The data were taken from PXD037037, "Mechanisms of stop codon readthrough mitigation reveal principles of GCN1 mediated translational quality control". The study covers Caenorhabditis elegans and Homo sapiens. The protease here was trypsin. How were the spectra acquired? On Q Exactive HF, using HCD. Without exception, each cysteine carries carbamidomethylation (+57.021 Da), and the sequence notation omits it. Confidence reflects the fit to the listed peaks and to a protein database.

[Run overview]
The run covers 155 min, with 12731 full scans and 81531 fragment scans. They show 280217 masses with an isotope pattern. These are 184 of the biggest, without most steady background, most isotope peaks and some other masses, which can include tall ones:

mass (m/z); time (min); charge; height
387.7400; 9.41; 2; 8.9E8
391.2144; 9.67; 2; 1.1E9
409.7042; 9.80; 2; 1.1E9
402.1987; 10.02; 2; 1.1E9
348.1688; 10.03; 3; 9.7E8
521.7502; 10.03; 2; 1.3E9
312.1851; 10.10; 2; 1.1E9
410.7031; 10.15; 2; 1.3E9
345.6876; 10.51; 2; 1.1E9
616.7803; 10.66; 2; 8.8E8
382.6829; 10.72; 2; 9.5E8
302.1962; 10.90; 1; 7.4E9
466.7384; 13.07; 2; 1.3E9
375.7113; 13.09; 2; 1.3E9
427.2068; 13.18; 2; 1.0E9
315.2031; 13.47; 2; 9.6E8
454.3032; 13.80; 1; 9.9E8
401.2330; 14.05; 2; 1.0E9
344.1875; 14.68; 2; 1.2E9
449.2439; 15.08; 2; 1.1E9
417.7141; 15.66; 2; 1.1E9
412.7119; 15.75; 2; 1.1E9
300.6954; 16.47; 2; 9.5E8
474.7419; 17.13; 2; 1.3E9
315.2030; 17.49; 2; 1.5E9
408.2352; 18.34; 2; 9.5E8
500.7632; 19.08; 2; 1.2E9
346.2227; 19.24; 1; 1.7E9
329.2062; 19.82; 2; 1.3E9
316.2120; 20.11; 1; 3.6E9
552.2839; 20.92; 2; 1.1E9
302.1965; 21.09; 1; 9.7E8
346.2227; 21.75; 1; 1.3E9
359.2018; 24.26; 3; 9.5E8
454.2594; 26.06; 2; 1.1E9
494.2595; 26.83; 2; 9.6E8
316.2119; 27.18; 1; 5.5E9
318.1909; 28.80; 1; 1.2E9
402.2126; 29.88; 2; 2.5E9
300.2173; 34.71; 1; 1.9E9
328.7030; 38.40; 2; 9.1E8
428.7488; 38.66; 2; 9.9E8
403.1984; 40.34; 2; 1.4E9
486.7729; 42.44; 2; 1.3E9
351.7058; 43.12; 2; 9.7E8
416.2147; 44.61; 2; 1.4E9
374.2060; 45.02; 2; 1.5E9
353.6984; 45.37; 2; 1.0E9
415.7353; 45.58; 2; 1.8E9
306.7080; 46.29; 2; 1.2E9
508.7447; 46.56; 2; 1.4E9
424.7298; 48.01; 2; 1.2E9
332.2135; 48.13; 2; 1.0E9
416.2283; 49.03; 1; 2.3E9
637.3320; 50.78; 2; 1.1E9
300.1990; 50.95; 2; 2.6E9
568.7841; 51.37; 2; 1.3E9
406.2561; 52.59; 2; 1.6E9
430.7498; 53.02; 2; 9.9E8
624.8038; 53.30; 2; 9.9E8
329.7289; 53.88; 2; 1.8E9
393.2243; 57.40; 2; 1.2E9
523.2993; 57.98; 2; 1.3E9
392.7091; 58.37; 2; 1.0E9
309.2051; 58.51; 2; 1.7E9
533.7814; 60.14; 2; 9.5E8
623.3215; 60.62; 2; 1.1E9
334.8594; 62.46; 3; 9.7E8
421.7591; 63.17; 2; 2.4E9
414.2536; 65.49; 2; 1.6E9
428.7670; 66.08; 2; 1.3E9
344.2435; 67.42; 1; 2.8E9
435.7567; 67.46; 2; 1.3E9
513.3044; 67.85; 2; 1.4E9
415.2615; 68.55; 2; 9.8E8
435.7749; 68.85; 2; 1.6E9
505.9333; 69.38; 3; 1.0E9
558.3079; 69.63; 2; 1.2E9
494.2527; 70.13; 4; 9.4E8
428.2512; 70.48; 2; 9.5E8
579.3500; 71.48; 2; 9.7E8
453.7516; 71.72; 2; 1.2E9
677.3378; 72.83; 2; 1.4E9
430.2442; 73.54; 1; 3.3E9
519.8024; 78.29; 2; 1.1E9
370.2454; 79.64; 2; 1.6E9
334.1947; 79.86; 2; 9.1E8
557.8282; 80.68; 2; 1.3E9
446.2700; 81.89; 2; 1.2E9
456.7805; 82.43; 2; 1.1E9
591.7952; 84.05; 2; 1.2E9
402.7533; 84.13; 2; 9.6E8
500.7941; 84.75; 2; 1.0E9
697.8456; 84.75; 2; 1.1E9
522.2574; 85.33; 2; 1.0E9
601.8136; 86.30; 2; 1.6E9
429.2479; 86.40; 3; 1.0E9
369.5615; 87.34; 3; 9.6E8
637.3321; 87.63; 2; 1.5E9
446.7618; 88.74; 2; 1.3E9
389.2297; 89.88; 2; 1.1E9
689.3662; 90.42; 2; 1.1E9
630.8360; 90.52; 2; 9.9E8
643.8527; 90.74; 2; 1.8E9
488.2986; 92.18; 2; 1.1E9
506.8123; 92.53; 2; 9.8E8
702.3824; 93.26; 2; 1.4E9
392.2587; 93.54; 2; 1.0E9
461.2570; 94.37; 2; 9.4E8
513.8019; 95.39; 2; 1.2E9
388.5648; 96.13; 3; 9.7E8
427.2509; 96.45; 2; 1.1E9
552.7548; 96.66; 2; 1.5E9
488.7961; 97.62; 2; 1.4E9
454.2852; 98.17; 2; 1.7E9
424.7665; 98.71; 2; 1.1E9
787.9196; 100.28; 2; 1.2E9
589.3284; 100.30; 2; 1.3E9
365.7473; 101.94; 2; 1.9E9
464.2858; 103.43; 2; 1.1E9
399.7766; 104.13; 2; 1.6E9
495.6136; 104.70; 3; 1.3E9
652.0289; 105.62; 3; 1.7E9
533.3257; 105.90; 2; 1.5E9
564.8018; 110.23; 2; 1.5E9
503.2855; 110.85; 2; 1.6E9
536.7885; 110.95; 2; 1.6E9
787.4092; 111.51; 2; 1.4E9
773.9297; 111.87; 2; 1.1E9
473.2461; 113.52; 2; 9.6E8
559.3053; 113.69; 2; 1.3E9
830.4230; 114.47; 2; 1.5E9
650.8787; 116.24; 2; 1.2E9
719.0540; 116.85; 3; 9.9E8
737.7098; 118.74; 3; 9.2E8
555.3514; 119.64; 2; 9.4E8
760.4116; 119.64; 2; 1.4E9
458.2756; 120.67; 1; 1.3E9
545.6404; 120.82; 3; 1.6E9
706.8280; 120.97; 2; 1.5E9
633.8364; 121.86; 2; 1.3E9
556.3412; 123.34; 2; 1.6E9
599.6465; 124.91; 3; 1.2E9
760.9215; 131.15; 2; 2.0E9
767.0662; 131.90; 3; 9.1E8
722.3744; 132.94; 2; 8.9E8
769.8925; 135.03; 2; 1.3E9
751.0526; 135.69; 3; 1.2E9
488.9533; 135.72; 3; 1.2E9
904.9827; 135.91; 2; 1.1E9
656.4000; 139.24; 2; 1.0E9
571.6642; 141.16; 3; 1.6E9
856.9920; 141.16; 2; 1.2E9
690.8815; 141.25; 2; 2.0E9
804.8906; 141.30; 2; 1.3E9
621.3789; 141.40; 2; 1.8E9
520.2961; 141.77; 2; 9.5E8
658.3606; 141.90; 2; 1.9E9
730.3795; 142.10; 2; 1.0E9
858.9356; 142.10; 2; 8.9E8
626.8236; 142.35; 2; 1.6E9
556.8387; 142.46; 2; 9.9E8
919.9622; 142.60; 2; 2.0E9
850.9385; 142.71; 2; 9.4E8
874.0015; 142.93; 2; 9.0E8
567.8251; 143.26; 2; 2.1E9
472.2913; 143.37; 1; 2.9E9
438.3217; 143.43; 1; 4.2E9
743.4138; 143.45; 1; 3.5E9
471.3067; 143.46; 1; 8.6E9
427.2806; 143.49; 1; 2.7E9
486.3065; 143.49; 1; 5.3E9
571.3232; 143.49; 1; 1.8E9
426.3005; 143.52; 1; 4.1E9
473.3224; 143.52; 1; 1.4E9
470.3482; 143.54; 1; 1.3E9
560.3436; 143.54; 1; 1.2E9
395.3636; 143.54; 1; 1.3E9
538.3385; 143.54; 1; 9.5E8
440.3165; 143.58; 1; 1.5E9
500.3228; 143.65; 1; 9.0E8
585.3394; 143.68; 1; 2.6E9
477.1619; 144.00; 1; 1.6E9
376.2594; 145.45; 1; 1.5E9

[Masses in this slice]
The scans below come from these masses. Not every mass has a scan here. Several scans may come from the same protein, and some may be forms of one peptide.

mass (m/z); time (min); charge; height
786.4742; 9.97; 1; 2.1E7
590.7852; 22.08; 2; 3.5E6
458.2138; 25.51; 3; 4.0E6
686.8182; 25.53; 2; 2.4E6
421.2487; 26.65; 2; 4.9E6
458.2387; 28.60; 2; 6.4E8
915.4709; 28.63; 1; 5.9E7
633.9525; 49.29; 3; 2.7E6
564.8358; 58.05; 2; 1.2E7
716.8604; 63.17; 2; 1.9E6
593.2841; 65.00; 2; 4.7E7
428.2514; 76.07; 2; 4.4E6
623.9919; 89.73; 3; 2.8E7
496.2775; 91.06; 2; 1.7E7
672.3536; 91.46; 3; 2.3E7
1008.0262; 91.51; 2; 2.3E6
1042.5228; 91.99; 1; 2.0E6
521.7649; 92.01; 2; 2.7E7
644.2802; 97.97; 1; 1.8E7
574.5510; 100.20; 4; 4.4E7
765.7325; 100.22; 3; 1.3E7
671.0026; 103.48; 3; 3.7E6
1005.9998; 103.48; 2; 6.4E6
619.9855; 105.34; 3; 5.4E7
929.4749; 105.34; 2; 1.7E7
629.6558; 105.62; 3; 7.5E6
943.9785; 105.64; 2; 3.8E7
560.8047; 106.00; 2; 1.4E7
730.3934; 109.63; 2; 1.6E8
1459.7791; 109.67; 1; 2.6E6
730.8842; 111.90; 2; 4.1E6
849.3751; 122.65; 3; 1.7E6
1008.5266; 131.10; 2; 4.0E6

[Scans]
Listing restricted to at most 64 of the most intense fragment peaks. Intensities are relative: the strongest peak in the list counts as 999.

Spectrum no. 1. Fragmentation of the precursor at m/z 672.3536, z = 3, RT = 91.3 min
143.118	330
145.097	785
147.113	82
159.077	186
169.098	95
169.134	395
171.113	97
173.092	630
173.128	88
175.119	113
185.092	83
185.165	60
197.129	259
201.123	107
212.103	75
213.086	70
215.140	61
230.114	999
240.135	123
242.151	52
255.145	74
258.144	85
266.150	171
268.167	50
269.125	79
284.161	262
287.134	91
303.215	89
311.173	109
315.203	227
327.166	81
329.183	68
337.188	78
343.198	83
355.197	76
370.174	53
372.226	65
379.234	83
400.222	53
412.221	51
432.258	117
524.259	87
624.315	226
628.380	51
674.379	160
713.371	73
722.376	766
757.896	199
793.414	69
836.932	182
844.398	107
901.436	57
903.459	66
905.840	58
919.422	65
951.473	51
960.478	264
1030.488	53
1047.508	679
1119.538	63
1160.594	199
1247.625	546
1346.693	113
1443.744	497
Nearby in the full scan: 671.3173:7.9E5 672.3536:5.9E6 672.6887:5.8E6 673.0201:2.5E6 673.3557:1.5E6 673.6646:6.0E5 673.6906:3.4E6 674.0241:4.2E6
First choice: TAGISAAPVSISGNDLEERK (very strong, 99%)
From: MICOS complex subunit MIC19 (chch-3, Q21551)
Annotation:
internal GI-CO 143.12
a2 145.10
y1 147.11
internal SA 159.08
internal AP 169.10
internal PV-CO 169.13
internal GI 171.11
b2 173.09
internal IS-CO 173.13
internal PV 197.13
internal IS 201.12
b3-H2O 212.10
b3 230.11
internal AAP 240.14
internal AGI 242.15
internal GIS 258.14
internal PVS-H2O 266.15
internal APV 268.17
internal PVS 284.16
y2 303.22
a4 315.20
internal SAAP 327.17
y5-NH3++ 329.18
b4 343.20
internal APVS 355.20
b5-H2O 412.22
y3 432.26
y9++ 524.26
y11++ 624.32
y5 674.38
y13-H2O++ 713.37
y13++ 722.38
y14++ 757.90
y15++ 793.41
y16++ 836.93
y7 903.46
y8 960.48
y9-NH3 1030.49
y9 1047.51
y10 1160.59
y11 1247.63
y12 1346.69
y13 1443.74

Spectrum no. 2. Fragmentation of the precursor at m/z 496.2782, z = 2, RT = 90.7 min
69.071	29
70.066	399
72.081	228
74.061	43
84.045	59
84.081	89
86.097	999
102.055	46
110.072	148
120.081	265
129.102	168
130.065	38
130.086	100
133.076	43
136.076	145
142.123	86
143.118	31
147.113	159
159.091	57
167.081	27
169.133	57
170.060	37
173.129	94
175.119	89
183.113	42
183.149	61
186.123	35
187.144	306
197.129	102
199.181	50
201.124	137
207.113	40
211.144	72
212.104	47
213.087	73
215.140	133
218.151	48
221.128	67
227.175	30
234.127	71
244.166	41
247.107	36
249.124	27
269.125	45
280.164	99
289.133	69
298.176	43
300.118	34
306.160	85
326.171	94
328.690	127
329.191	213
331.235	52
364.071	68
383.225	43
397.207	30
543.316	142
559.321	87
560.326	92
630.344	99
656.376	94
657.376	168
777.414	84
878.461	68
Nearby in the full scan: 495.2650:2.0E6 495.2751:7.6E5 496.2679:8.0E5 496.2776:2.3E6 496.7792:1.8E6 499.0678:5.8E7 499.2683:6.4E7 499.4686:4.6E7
First choice: ITFSPDLAK (very strong, 99%)
From: DNA topoisomerase 2 top-2 (top-2, Q23670)
Annotation:
immonium P 70.07
immonium T 74.06
immonium K-NH3 84.08
immonium L/I 86.10
immonium F 120.08
y1-H2O 129.10
y1-NH3 130.09
y1 147.11
a2 187.14
b2-H2O 197.13
y2-NH3 201.12
internal PD 213.09
b2 215.14
y2 218.15
internal TF-CO 221.13
internal TF 249.12
internal SPD 300.12
internal PDL 326.17
y3 331.24
internal PDLA 397.21
y5 543.32
y6 630.34
y7 777.41
y8 878.46

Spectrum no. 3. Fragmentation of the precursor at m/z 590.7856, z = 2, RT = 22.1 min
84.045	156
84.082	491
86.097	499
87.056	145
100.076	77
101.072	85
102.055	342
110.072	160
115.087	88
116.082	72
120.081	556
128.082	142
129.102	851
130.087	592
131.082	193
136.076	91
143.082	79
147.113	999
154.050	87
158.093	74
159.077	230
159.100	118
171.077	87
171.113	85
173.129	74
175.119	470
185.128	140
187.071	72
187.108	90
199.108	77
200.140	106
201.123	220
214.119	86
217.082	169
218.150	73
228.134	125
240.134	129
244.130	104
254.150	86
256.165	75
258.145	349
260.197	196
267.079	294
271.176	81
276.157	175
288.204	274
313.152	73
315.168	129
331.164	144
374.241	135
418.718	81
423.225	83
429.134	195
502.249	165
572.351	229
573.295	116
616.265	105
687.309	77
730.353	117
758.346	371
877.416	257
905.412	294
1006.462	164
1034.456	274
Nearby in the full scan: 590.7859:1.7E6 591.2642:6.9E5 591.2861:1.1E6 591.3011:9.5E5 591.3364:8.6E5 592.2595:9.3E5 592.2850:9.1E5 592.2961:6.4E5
First choice: unknown

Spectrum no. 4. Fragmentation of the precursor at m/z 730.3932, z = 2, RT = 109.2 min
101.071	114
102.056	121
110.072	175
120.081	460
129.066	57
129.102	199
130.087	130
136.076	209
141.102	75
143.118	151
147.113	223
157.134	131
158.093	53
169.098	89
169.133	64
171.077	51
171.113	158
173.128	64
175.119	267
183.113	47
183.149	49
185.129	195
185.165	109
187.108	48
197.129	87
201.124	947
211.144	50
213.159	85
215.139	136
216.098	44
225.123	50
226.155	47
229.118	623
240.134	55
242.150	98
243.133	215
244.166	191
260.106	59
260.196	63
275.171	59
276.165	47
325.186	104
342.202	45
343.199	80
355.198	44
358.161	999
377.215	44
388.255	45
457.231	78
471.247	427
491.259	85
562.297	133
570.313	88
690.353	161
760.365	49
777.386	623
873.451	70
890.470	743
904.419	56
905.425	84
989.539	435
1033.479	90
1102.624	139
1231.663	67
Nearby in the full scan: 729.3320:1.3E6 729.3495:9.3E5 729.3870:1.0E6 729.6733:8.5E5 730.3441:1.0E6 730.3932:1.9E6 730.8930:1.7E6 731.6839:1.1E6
First choice: DIELVISQANTTR (very strong, 99%)
From: Nascent polypeptide-associated complex subunit alpha (icd-2, Q86S66)
Annotation:
immonium Q 101.07
immonium E 102.06
y1-NH3 158.09
y1 175.12
internal LV-CO 185.17
a2 201.12
internal LV 213.16
internal IE-CO 215.14
internal SQ 216.10
internal IE-H2O 225.12
b2 229.12
internal IE 243.13
y2 276.17
internal ELV 342.20
b3 358.16
y3 377.22
b4 471.25
y4 491.26
y5 562.30
b5 570.31
y6 690.35
y7-NH3 760.37
y7 777.39
y8-NH3 873.45
y8 890.47
y9 989.54
y10 1102.62
y11 1231.66

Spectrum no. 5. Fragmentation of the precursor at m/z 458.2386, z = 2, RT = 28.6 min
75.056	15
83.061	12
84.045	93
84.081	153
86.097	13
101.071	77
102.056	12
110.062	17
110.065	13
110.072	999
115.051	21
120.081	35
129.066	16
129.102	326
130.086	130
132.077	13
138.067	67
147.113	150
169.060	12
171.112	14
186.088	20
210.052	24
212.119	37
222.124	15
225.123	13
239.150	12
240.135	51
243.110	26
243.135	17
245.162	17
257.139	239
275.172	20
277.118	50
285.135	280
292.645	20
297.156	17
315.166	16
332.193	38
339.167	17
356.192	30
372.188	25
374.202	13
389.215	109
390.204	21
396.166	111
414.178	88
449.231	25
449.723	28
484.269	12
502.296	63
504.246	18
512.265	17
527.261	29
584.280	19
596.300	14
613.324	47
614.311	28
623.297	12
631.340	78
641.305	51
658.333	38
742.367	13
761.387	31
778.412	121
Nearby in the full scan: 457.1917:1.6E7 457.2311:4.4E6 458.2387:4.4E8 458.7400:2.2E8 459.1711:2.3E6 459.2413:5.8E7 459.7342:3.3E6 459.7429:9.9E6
First choice: HFELGGQK (very strong, 99%)
From: Large ribosomal subunit protein eL42 (rpl-36A, P48166)
Annotation:
immonium E-H2O 84.05
immonium K-NH3 84.08
immonium L/I 86.10
immonium Q 101.07
immonium E 102.06
immonium H 110.07
internal GG 115.05
immonium F 120.08
y1-H2O 129.10
y1-NH3 130.09
y1 147.11
internal LG 171.11
internal GQ 186.09
internal EL-H2O 225.12
internal GGQ 243.11
internal EL 243.14
a2 257.14
y2 275.17
internal FE 277.12
b2 285.14
b5++ 292.65
y3-NH3 315.17
y3 332.19
internal LGGQ 356.19
y4-NH3 372.19
y4 389.22
internal FEL 390.20
b3-H2O 396.17
b3 414.18
precursor-H2O++ 449.23
precursor-NH3++ 449.72
y5 502.30
b4 527.26
b5 584.28
y6-H2O 613.32
y6-NH3 614.31
b6-H2O 623.30
y6 631.34
b6 641.31
y7-NH3 761.39
y7 778.41

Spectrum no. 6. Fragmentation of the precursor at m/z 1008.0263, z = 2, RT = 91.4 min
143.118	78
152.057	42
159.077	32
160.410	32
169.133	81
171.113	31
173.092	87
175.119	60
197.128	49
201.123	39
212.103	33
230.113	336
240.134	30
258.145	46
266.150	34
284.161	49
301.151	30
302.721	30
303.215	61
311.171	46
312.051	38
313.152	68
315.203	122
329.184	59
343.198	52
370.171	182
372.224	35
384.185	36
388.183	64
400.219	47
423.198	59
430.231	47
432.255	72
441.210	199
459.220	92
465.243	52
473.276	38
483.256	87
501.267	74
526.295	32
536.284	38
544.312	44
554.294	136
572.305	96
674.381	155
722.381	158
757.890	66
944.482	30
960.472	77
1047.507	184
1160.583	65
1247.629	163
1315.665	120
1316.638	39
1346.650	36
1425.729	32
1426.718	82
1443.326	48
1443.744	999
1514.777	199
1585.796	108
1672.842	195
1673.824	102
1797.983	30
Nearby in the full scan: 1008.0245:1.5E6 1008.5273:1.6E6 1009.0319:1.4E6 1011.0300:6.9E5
Same neutral mass as scan 1, in a different charge state and at about the same time. Recurring here: that scan's y5, y8, y9, y10, y11, y13, y13++ and y14++.
First choice: TAGISAAPVSISGNDLEERK (very strong, 99%)
From: MICOS complex subunit MIC19 (chch-3, Q21551)
Annotation:
internal GI-CO 143.12
internal SA 159.08
internal PV-CO 169.13
internal GI 171.11
b2 173.09
internal PV 197.13
internal IS 201.12
b3-H2O 212.10
b3 230.11
internal AAP 240.13
internal GIS 258.15
internal PVS-H2O 266.15
internal PVS 284.16
y2 303.22
a4 315.20
internal AGIS 329.18
b4 343.20
b5 430.23
y3 432.26
b6-H2O 483.26
b6 501.27
a7 544.31
b7-H2O 554.29
b7 572.31
y5 674.38
y13++ 722.38
y14++ 757.89
y8 960.47
y9 1047.51
y10 1160.58
y11 1247.63
y13-H2O 1425.73
y13-NH3 1426.72
y13 1443.74
y14 1514.78
y15 1585.80
y16 1672.84

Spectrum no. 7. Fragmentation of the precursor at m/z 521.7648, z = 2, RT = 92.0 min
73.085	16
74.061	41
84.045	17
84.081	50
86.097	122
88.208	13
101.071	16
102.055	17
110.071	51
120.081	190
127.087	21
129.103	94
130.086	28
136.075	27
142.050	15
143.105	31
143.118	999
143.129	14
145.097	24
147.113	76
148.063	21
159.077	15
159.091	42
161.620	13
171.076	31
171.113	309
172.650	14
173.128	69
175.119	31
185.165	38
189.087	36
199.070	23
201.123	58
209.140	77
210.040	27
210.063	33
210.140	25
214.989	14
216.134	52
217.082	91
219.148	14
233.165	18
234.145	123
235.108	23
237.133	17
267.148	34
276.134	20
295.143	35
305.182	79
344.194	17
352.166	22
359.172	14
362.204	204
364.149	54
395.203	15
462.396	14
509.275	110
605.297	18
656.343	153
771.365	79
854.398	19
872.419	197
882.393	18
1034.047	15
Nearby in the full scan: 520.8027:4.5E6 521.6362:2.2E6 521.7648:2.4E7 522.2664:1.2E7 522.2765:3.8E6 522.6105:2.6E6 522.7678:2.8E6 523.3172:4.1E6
First choice: AVTDFFGASK (very strong, 99%)
From: DNA topoisomerase 2 top-2 (top-2, Q23670)
Annotation:
immonium T 74.06
immonium K-NH3 84.08
immonium F 120.08
y1-H2O 129.10
y1-NH3 130.09
a2 143.12
y1 147.11
internal AS 159.08
b2 171.11
internal VT-CO 173.13
internal TD-CO 189.09
internal TD-H2O 199.07
internal VT 201.12
y2-H2O 216.13
internal TD 217.08
y2 234.15
internal FF-CO 267.15
internal FGA 276.13
internal FF 295.14
y3 305.18
y4-H2O 344.19
internal FFG 352.17
y4 362.20
internal TDF 364.15
y5 509.28
y6 656.34
y7 771.37
y8-H2O 854.40
y8 872.42

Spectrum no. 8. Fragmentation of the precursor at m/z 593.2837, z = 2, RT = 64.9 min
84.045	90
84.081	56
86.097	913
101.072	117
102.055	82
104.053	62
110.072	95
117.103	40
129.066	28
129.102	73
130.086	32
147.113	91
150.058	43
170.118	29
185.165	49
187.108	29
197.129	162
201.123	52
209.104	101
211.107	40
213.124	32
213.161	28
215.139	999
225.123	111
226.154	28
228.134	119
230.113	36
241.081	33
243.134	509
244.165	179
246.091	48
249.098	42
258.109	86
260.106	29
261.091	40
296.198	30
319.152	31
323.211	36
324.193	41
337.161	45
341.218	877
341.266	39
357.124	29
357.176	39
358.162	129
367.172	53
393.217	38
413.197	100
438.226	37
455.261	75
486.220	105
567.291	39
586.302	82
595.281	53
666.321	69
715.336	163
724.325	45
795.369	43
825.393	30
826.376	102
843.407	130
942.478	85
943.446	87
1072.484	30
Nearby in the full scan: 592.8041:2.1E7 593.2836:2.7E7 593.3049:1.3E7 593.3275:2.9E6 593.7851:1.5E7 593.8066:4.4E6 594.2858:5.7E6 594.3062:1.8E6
First choice: IEDLTQHAQM (very strong, 98%)
From: Nascent polypeptide-associated complex subunit alpha (icd-2, Q86S66)
Annotation:
immonium E-H2O 84.05
immonium L/I 86.10
immonium Q 101.07
immonium E 102.06
immonium M 104.05
immonium H 110.07
y1 150.06
internal HA 209.10
a2 215.14
b2-H2O 225.12
internal TQ 230.11
b2 243.13
y2-H2O 260.11
y2-NH3 261.09
internal QHA 337.16
b3 358.16
internal TQH 367.17
y4 486.22
y6 715.34
y8 943.45
y9 1072.48

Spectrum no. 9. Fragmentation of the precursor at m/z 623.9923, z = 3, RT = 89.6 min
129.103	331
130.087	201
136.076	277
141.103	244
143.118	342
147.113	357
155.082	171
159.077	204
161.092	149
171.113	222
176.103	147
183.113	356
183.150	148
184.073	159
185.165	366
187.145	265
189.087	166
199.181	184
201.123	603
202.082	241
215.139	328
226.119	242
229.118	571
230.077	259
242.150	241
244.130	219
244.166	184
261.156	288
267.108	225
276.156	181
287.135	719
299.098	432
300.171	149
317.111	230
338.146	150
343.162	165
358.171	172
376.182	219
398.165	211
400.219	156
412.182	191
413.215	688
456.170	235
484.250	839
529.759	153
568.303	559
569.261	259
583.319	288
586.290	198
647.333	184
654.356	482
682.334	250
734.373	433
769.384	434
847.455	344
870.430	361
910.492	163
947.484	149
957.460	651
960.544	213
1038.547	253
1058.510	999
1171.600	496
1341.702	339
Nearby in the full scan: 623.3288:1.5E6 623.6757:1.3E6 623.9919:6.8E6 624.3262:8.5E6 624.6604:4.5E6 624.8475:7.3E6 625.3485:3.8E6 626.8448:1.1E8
First choice: IDNSVGIITSTDAVAHEK (very strong, 99%)
From: V-type proton ATPase subunit S1 (vha-19, Q9TYW1)
Annotation:
y1-H2O 129.10
y1-NH3 130.09
internal GI-CO 143.12
y1 147.11
internal TS-CO 161.09
internal GI 171.11
internal NS-H2O 184.07
internal IT-CO 187.15
internal TS 189.09
a2 201.12
internal NS 202.08
internal IT 215.14
internal SVG-H2O 226.12
b2 229.12
internal DN 230.08
internal AVA 242.15
internal SVG 244.13
internal HE 267.11
y2 276.16
internal DNS-H2O 299.10
internal DNS 317.11
internal AHE 338.15
b3 343.16
internal NSVG 358.17
b4-H2O 412.18
y3 413.22
y4 484.25
y10++ 529.76
b6-NH3 569.26
y5 583.32
b6 586.29
y6 654.36
b7-NH3 682.33
y7 769.38
y8 870.43
y9 957.46
y10 1058.51
y11 1171.60
y13 1341.70

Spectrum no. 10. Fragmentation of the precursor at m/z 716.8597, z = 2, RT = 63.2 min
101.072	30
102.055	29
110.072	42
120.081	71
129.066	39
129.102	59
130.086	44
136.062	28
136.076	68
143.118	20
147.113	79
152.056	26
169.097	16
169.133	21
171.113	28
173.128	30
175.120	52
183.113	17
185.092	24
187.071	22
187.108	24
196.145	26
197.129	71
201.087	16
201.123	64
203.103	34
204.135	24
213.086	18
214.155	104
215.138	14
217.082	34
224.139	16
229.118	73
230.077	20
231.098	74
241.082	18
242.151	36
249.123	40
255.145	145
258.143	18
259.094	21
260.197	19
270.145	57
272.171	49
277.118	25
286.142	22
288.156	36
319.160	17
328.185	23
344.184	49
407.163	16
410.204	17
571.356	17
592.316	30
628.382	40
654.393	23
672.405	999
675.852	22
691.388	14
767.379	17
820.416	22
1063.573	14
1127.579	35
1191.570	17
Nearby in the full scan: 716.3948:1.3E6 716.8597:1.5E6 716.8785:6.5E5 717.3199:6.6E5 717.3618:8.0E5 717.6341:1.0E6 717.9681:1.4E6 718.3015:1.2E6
First choice: QIADNAEVNAM[Oxidation]IK (strong, 90%)
From: DNA topoisomerase 2 top-2 (top-2, Q23670)
Annotation:
a1 101.07
immonium E 102.06
y1-H2O 129.10
y1-NH3 130.09
y1 147.11
a2 214.16
b2-H2O 224.14
b2 242.15
y2 260.20
b4-H2O 410.20
y5 592.32
y6 691.39
y7 820.42
y11 1191.57

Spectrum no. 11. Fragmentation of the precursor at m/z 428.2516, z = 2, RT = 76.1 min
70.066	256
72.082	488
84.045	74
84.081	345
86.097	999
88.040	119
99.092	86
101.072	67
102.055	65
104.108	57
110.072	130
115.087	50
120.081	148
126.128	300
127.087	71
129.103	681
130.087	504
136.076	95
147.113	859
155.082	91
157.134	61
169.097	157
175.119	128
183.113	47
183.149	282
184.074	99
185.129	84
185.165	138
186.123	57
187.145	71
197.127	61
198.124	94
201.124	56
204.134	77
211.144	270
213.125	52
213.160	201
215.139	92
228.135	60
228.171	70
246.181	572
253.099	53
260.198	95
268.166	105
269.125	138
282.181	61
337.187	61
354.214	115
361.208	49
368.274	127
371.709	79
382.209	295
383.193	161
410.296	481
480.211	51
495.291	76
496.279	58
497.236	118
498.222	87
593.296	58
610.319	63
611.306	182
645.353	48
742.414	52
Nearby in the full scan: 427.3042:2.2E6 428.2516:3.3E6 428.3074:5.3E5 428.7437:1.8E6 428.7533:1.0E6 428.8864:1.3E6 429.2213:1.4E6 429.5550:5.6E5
First choice: no reliable match

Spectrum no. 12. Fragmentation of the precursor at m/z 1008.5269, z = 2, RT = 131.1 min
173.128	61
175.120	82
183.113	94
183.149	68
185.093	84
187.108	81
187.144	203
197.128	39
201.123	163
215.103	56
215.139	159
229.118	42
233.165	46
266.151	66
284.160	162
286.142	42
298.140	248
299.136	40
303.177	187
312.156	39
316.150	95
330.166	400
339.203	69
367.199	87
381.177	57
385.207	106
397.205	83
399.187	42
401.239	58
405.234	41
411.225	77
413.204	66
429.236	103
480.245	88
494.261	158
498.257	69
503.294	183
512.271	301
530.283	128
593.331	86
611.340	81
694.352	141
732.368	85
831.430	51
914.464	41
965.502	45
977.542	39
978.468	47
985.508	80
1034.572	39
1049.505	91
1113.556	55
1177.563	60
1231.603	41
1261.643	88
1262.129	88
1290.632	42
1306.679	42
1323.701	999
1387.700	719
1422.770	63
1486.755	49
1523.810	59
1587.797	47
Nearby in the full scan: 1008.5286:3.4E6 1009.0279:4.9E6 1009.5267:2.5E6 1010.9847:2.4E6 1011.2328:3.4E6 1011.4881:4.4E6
First choice: TIDVTVPLQAM[Oxidation]VNDSQLR (very strong, 99%)
From: J domain-containing protein (dnj-9, P91243)
Annotation:
internal VT-CO 173.13
y1 175.12
internal VT-H2O 183.11
internal DV-CO 187.11
a2 187.14
b2-H2O 197.13
internal VT 201.12
internal DV 215.10
b2 215.14
internal ID 229.12
internal DVT-H2O 298.14
b3-H2O 312.16
internal DVT 316.15
b3 330.17
internal PLQ 339.20
a4 401.24
b4-H2O 411.23
b4 429.24
y4 503.29
b5-H2O 512.27
b5 530.28
b6-H2O 611.34
y12++ 694.35
y6 732.37
y7 831.43
y8-CH4SO 914.46
y8 978.47
y9-CH4SO 985.51
y9 1049.51
y10 1177.56
y11 1290.63
y12-CH4SO 1323.70
y12 1387.70
y13-CH4SO 1422.77
y13 1486.76
y14-CH4SO 1523.81
y14 1587.80

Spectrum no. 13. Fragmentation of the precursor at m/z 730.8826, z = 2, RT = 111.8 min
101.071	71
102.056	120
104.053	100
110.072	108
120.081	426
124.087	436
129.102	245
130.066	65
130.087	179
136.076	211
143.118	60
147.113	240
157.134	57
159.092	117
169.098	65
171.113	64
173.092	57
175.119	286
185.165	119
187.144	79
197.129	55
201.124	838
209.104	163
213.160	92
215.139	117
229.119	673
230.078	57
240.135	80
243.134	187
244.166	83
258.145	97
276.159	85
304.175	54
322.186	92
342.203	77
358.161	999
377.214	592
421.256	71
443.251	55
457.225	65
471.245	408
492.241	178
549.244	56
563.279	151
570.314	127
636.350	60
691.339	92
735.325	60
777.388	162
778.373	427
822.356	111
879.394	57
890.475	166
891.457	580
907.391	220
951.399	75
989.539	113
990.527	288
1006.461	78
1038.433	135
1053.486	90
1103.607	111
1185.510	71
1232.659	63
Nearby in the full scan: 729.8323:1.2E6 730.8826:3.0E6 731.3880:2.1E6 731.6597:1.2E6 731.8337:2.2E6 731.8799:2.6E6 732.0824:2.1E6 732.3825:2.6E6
Compared with scan 4, this peptide measures about 0.98 Da heavier. Shared peaks include that scan's b2, b3, b4, b5, y1 and y3. Shifted by that mass: that scan's y4 to 492.24, y5 to 563.28, y6 to 691.34, y7 to 778.37, y8 to 891.46.
First choice: DIELVISQAN[Deamidated]TTR (very strong, 99%)
From: Nascent polypeptide-associated complex subunit alpha (icd-2, Q86S66)
Annotation:
immonium Q 101.07
immonium E 102.06
y1 175.12
internal LV-CO 185.17
a2 201.12
internal LV 213.16
internal IE-CO 215.14
b2 229.12
internal IE 243.13
internal ELV 342.20
b3 358.16
y3 377.21
a4 443.25
b4 471.25
y4 492.24
y5 563.28
b5 570.31
y6 691.34
y7 778.37
y8 891.46
y9 990.53
y10 1103.61
y11 1232.66

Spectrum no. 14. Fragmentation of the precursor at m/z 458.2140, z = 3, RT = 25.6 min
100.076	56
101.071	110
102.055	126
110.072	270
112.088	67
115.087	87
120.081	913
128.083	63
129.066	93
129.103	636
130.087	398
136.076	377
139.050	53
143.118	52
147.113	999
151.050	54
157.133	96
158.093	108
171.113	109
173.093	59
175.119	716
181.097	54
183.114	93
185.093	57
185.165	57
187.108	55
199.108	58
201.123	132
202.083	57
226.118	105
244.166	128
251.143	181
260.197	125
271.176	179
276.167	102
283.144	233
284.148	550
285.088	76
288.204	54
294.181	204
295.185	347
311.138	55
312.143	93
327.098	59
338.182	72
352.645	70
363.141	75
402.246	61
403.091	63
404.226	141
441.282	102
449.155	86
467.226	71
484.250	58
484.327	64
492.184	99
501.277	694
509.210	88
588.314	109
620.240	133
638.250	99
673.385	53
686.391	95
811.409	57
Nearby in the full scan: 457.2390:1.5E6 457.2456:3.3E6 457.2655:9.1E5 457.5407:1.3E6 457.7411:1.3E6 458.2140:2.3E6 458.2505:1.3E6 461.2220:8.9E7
First choice: ENHEQFSPQTR (very strong, 99%)
From: Aminopeptidase (anp-1, Q22317)
Annotation:
immonium Q 101.07
a1 102.06
immonium H 110.07
immonium R-NH3 112.09
immonium F 120.08
y1-NH3 158.09
y1 175.12
y4++ 251.14
y2 276.17
b3-H2O 363.14
y3 404.23
y4-NH3 484.25
b4-H2O 492.18
y4 501.28
internal NHEQ 509.21
y5 588.31
b5-H2O 620.24
b5 638.25

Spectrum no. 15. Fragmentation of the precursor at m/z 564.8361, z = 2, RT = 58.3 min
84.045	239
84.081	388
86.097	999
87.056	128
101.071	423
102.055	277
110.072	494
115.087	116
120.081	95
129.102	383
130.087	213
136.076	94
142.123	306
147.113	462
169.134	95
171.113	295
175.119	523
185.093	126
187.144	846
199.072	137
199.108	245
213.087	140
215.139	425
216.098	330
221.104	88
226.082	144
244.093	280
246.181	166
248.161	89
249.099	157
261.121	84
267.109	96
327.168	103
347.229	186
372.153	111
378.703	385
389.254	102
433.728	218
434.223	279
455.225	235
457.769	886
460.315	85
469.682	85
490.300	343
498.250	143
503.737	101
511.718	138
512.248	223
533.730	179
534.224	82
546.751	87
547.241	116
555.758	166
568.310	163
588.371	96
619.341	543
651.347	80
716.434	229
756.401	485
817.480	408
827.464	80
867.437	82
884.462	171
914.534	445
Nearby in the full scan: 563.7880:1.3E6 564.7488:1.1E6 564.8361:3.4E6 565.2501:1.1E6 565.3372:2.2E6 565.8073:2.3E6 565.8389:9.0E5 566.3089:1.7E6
First choice: ITPTQQITVK (very strong, 99%)
From: RRM domain-containing protein (rnp-3, Q21323)
Annotation:
immonium Q-NH3 84.05
immonium K-NH3 84.08
immonium L/I 86.10
immonium Q 101.07
y1-H2O 129.10
y1-NH3 130.09
y1 147.11
a2 187.14
b2 215.14
y2 246.18
internal PTQ 327.17
y3 347.23
internal PTQQ 455.23
y8++ 457.77
y4 460.32
internal PTQQI 568.31
y5 588.37
b6-H2O 651.35
y6 716.43
y7 817.48
y8 914.53

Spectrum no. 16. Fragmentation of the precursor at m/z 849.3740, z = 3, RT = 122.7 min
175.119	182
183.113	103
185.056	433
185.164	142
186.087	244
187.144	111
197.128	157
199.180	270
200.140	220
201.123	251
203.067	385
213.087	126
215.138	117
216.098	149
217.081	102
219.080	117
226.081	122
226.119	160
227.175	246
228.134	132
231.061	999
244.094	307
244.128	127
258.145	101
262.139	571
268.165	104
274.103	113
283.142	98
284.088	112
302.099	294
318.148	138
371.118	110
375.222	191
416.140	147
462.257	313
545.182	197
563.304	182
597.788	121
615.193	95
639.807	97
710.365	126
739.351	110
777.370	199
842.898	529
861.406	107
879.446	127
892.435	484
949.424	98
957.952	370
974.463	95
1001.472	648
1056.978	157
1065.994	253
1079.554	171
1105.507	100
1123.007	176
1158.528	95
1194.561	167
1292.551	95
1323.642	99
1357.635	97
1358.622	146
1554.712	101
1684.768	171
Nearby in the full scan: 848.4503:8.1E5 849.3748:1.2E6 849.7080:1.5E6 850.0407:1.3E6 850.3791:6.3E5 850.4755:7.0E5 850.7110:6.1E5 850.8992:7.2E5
First choice: DDANESMVMTEEDRNVFTSIDK (very strong, 99%)
From: DNA topoisomerase 2 top-2 (top-2, Q23670)
Annotation:
internal SI-H2O 183.11
internal AN 186.09
internal SI 201.12
a2 203.07
internal NE-CO 216.10
internal ES 217.08
internal SM 219.08
internal NE-H2O 226.08
b2 231.06
internal NE 244.09
y2-H2O 244.13
y2 262.14
a3 274.10
b3-H2O 284.09
b3 302.10
internal SMV 318.15
y3 375.22
b4 416.14
y4 462.26
b5 545.18
y5 563.30
b6-NH3 615.19
y6 710.37
y13++ 777.37
y14++ 842.90
y15++ 892.44
y16-NH3++ 949.42
y16++ 957.95
y17++ 1001.47
y18-H2O++ 1056.98
y18++ 1065.99
y19++ 1123.01
y20++ 1158.53
y11 1323.64
y14 1684.77

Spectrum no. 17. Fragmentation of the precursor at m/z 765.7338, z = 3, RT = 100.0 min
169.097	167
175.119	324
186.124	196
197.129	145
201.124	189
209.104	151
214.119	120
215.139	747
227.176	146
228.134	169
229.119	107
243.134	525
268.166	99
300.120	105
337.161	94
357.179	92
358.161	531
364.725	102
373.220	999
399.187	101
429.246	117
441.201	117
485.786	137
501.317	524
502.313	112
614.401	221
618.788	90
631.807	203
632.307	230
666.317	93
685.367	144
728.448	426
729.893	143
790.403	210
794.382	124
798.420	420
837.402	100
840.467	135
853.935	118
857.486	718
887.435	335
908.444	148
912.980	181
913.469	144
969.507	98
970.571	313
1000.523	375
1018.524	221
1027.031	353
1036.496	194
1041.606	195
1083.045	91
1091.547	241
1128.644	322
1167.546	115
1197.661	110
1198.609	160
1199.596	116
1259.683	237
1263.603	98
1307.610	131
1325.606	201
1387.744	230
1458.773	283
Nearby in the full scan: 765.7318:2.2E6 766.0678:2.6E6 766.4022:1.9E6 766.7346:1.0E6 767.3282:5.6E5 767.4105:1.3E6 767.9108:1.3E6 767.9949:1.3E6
Relative to scan 8, this peptide measures about 1109.63 Da heavier. Recurring here: that scan's b2 and b3. Moved by the same mass: that scan's y1 to 1259.68 (y11 here).
First choice: IEDLTQHAQMSAIENLKPTR (very strong, 99%)
From: Nascent polypeptide-associated complex subunit alpha (icd-2, Q86S66)
Annotation:
y1 175.12
internal DL-CO 201.12
internal HA 209.10
a2 215.14
internal NL 228.13
internal DL 229.12
b2 243.13
internal QHA 337.16
internal IEN 357.18
b3 358.16
y6++ 364.73
y3 373.22
y7++ 429.25
y8++ 485.79
y4 501.32
y5 614.40
b11-H2O++ 618.79
y12-H2O++ 685.37
y6 728.45
y13++ 729.89
y14++ 798.42
b7 837.40
y7-NH3 840.47
y15-NH3++ 853.94
y7 857.49
b8 908.44
y16++ 912.98
y17++ 969.51
y8 970.57
y18-NH3++ 1018.52
y18++ 1027.03
b9 1036.50
y9 1041.61
y19-NH3++ 1083.05
y19++ 1091.55
y10 1128.64
b10 1167.55
y11 1259.68
b12-H2O 1307.61
b12 1325.61
y12 1387.74
y13 1458.77

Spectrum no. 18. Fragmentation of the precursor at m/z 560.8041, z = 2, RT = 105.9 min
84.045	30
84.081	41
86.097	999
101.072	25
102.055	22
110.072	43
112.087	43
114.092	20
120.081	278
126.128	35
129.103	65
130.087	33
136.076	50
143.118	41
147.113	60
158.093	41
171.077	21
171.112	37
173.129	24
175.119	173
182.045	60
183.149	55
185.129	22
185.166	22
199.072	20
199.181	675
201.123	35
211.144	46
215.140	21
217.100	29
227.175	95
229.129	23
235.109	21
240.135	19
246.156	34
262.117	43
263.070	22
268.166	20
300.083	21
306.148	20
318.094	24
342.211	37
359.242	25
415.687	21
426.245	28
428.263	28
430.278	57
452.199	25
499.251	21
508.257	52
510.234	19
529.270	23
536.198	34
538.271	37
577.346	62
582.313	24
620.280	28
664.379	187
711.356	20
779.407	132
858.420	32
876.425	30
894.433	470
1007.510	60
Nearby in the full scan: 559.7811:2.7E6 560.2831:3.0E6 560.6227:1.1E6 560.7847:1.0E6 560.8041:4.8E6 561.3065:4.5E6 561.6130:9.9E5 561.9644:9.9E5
First choice: LIDDSFALAR (very strong, 99%)
From: Aminopeptidase (anp-1, Q22317)
Annotation:
immonium L/I 86.10
immonium R-NH3 112.09
immonium F 120.08
y1-NH3 158.09
y1 175.12
internal AL 185.13
a2 199.18
b2 227.18
y2-NH3 229.13
internal SF 235.11
y2 246.16
internal DDS-H2O 300.08
internal DDS 318.09
y3-NH3 342.21
y3 359.24
y4 430.28
y5 577.35
y6 664.38
y7 779.41
y8-H2O 876.43
y8 894.43
y9 1007.51

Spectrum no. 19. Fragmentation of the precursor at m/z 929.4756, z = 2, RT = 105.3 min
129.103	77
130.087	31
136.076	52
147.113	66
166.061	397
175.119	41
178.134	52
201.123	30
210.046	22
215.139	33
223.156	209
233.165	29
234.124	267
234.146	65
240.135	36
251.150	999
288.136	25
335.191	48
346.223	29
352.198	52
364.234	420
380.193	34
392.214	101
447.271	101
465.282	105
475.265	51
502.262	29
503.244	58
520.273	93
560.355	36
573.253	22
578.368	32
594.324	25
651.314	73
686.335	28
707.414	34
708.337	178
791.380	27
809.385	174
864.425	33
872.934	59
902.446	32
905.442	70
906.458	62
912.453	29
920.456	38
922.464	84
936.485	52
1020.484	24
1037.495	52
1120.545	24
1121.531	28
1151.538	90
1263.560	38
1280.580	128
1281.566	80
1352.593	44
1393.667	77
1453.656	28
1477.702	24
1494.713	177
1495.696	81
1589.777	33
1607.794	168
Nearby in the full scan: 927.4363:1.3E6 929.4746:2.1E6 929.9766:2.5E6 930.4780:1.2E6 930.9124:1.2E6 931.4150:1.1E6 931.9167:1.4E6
First choice: IHLTLENDITGMQGTSK (very strong, 99%)
From: V-type proton ATPase subunit S1 (vha-19, Q9TYW1)
Annotation:
y1-H2O 129.10
y1-NH3 130.09
y1 147.11
internal LT 215.14
a2 223.16
y2 234.15
b2 251.15
y3 335.19
b3-H2O 346.22
internal HLT 352.20
b3 364.23
y4 392.21
b4-H2O 447.27
b4 465.28
y5-H2O 502.26
y5-NH3 503.24
y5 520.27
b5-H2O 560.36
b5 578.37
y6 651.31
b6 707.41
y7 708.34
y8-H2O 791.38
y8 809.39
y16-NH3++ 864.43
y16++ 872.93
y9-NH3 905.44
y9 922.46
b8 936.49
y10 1037.50
y11 1151.54
y12-NH3 1263.56
y12 1280.58
y13 1393.67
y14-NH3 1477.70
y14 1494.71
y15-H2O 1589.78
y15 1607.79

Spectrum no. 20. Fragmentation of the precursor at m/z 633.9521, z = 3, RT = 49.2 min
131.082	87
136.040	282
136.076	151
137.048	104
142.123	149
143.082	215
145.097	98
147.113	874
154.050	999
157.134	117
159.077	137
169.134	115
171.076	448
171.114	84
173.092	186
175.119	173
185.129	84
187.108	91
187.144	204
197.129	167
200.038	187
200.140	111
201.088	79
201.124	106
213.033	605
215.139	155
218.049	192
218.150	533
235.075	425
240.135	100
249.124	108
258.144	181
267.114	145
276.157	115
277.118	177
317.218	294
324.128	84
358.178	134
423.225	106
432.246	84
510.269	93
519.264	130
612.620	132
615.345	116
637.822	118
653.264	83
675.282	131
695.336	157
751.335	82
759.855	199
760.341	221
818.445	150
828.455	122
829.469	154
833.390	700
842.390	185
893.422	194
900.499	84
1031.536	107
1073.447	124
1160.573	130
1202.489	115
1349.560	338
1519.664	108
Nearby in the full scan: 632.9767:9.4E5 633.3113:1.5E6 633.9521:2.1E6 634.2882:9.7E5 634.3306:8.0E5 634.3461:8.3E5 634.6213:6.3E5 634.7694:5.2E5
First choice: SM[Oxidation]FEDNSREQEVDVAK (very strong, 99%)
From: J domain-containing protein (dnj-9, P91243)
Annotation:
y1 147.11
b2-CH4SO 171.08
y2-H2O 200.14
y2-NH3 201.12
y2 218.15
b2 235.08
y3 317.22
y4 432.25
precursor-CH4SO+++ 612.62
y11++ 637.82
y12++ 695.34
y13++ 759.86
y14++ 833.39

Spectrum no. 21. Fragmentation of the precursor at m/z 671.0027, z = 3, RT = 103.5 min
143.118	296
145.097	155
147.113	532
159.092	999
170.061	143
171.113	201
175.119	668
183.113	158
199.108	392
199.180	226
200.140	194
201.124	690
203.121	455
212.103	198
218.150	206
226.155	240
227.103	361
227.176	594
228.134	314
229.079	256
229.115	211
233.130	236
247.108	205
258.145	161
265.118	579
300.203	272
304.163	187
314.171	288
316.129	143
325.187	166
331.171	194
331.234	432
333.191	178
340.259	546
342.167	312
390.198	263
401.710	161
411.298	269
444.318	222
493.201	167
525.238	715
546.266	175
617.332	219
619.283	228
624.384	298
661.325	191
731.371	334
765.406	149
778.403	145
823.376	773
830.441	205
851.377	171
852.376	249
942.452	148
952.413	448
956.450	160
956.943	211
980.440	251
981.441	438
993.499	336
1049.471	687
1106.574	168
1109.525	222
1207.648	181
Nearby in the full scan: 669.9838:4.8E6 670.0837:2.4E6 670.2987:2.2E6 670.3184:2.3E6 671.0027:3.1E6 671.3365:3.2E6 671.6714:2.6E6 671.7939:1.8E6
First choice: [Acetyl]-ADINPNHTIYVNNLNEK (very strong, 99%)
From: RRM domain-containing protein (rnp-3, Q21323)
Annotation:
y1 147.11
b2 229.08
y2-H2O 258.15
a3 314.17
b3 342.17
y3 390.20
y5 617.33
y6 731.37
y13++ 778.40
y7 830.44
y8 993.50
y9 1106.57
y10 1207.65

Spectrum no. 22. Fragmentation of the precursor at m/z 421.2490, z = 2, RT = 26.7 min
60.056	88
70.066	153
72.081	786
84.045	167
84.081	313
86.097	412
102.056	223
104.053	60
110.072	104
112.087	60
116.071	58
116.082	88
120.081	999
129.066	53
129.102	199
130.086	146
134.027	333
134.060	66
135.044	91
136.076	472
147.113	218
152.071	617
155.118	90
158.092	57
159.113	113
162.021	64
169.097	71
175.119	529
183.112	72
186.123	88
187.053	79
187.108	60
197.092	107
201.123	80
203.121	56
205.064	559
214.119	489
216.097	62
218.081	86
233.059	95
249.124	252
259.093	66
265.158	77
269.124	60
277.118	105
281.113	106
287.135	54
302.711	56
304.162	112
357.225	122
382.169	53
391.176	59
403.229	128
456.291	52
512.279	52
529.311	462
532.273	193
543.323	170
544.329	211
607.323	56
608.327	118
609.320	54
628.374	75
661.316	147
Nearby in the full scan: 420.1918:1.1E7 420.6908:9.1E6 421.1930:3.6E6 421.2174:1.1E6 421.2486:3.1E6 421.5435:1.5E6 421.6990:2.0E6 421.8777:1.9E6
First choice: unidentified

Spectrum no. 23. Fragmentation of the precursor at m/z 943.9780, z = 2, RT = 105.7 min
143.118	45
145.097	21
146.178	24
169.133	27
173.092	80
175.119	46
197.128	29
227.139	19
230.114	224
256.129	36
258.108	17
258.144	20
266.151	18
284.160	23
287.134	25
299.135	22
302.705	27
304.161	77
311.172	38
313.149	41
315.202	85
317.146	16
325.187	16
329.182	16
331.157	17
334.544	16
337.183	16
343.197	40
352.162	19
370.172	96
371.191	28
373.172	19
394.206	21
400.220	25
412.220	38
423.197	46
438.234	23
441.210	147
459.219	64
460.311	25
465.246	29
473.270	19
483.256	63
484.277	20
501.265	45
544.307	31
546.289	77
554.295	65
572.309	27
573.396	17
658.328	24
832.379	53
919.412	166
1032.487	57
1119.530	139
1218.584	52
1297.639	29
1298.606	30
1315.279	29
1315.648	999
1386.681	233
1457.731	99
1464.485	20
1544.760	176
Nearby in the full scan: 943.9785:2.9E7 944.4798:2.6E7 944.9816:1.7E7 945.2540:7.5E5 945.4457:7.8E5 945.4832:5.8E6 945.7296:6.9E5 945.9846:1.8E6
Relative to scan 6, the neutral mass is about 128.10 Da lighter. Recurring here: that scan's b2, b3, b4, b6 and b7. Shifted by that mass: scan 6's y2 to 175.12 (y1 here), y3 to 304.16 (y2 here), y5 to 546.29 (y4 here), y8 to 832.38 (y7 here), y9 to 919.41 (y8 here).
First choice: TAGISAAPVSISGNDLEER (very strong, 99%)
From: MICOS complex subunit MIC19 (chch-3, Q21551)
Annotation:
a2 145.10
internal PV-CO 169.13
b2 173.09
y1 175.12
internal PV 197.13
b3 230.11
internal GIS 258.14
internal PVS-H2O 266.15
internal PVS 284.16
y2-NH3 287.13
y2 304.16
a4 315.20
b4-H2O 325.19
internal AGIS 329.18
b4 343.20
b5-H2O 412.22
a6 473.27
b6-H2O 483.26
internal PVSIS 484.28
b6 501.27
a7 544.31
y4 546.29
b7-H2O 554.30
b7 572.31
y12++ 658.33
y7 832.38
y8 919.41
y9 1032.49
y10 1119.53
y11 1218.58
y12-H2O 1297.64
y12-NH3 1298.61
y12 1315.65
y13 1386.68
y14 1457.73
y15 1544.76

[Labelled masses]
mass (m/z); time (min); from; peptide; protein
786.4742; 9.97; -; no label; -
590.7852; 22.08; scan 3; no label; -
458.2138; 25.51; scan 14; ENHEQFSPQTR; anp-1
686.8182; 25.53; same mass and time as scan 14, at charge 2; ENHEQFSPQTR; anp-1
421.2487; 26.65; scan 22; no label; -
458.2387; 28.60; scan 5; HFELGGQK; rpl-36A
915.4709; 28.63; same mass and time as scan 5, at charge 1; HFELGGQK; rpl-36A
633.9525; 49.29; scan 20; SM[Oxidation]FEDNSREQEVDVAK; dnj-9
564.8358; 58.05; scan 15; ITPTQQITVK; rnp-3
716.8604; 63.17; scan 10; QIADNAEVNAM[Oxidation]IK; top-2
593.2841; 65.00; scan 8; IEDLTQHAQM; icd-2
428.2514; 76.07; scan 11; no label; -
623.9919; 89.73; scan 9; IDNSVGIITSTDAVAHEK; vha-19
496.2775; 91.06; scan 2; ITFSPDLAK; top-2
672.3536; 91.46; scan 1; TAGISAAPVSISGNDLEERK; chch-3
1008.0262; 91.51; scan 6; TAGISAAPVSISGNDLEERK; chch-3
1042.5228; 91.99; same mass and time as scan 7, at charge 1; AVTDFFGASK; top-2
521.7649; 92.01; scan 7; AVTDFFGASK; top-2
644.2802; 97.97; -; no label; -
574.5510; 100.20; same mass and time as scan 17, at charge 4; IEDLTQHAQMSAIENLKPTR; icd-2
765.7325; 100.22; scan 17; IEDLTQHAQMSAIENLKPTR; icd-2
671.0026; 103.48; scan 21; [Acetyl]-ADINPNHTIYVNNLNEK; rnp-3
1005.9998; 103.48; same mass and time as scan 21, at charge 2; [Acetyl]-ADINPNHTIYVNNLNEK; rnp-3
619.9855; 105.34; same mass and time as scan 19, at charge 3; IHLTLENDITGMQGTSK; vha-19
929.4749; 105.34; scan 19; IHLTLENDITGMQGTSK; vha-19
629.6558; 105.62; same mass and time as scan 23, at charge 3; TAGISAAPVSISGNDLEER; chch-3
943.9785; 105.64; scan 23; TAGISAAPVSISGNDLEER; chch-3
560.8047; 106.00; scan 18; LIDDSFALAR; anp-1
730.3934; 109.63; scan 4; DIELVISQANTTR; icd-2
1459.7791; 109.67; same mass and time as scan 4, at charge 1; DIELVISQANTTR; icd-2
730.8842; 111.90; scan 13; DIELVISQAN[Deamidated]TTR; icd-2
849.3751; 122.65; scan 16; DDANESMVMTEEDRNVFTSIDK; top-2
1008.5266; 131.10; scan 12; TIDVTVPLQAM[Oxidation]VNDSQLR; dnj-9

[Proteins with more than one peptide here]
- Scans 1, 6 and 23: 2 peptides of MICOS complex subunit MIC19 (chch-3, Q21551). These scans cover residues 84-103 of its 169 residues.
- Scans 2, 7, 10 and 16: 4 peptides of DNA topoisomerase 2 top-2 (top-2, Q23670). These scans cover residues 32-53, 252-260, 535-547 and 1452-1461 of its 1520 residues.
- Scans 4, 8, 13 and 17: 3 peptides of Nascent polypeptide-associated complex subunit alpha (icd-2, Q86S66). These scans cover residues 114-133 and 160-172 of its 195 residues.
- Scans 9 and 19: 2 peptides of V-type proton ATPase subunit S1 (vha-19, Q9TYW1). These scans cover residues 136-153 and 259-275 of its 451 residues.
- Scans 12 and 20: 2 peptides of J domain-containing protein (dnj-9, P91243). These scans cover residues 424-439 and 492-509 of its 564 residues.
- Scans 14 and 18: 2 peptides of Aminopeptidase (anp-1, Q22317). These scans cover residues 660-670 and 673-682 of its 988 residues.
- Scans 15 and 21: 2 peptides of RRM domain-containing protein (rnp-3, Q21323). These scans cover residues 2-18 and 204-213 of its 217 residues.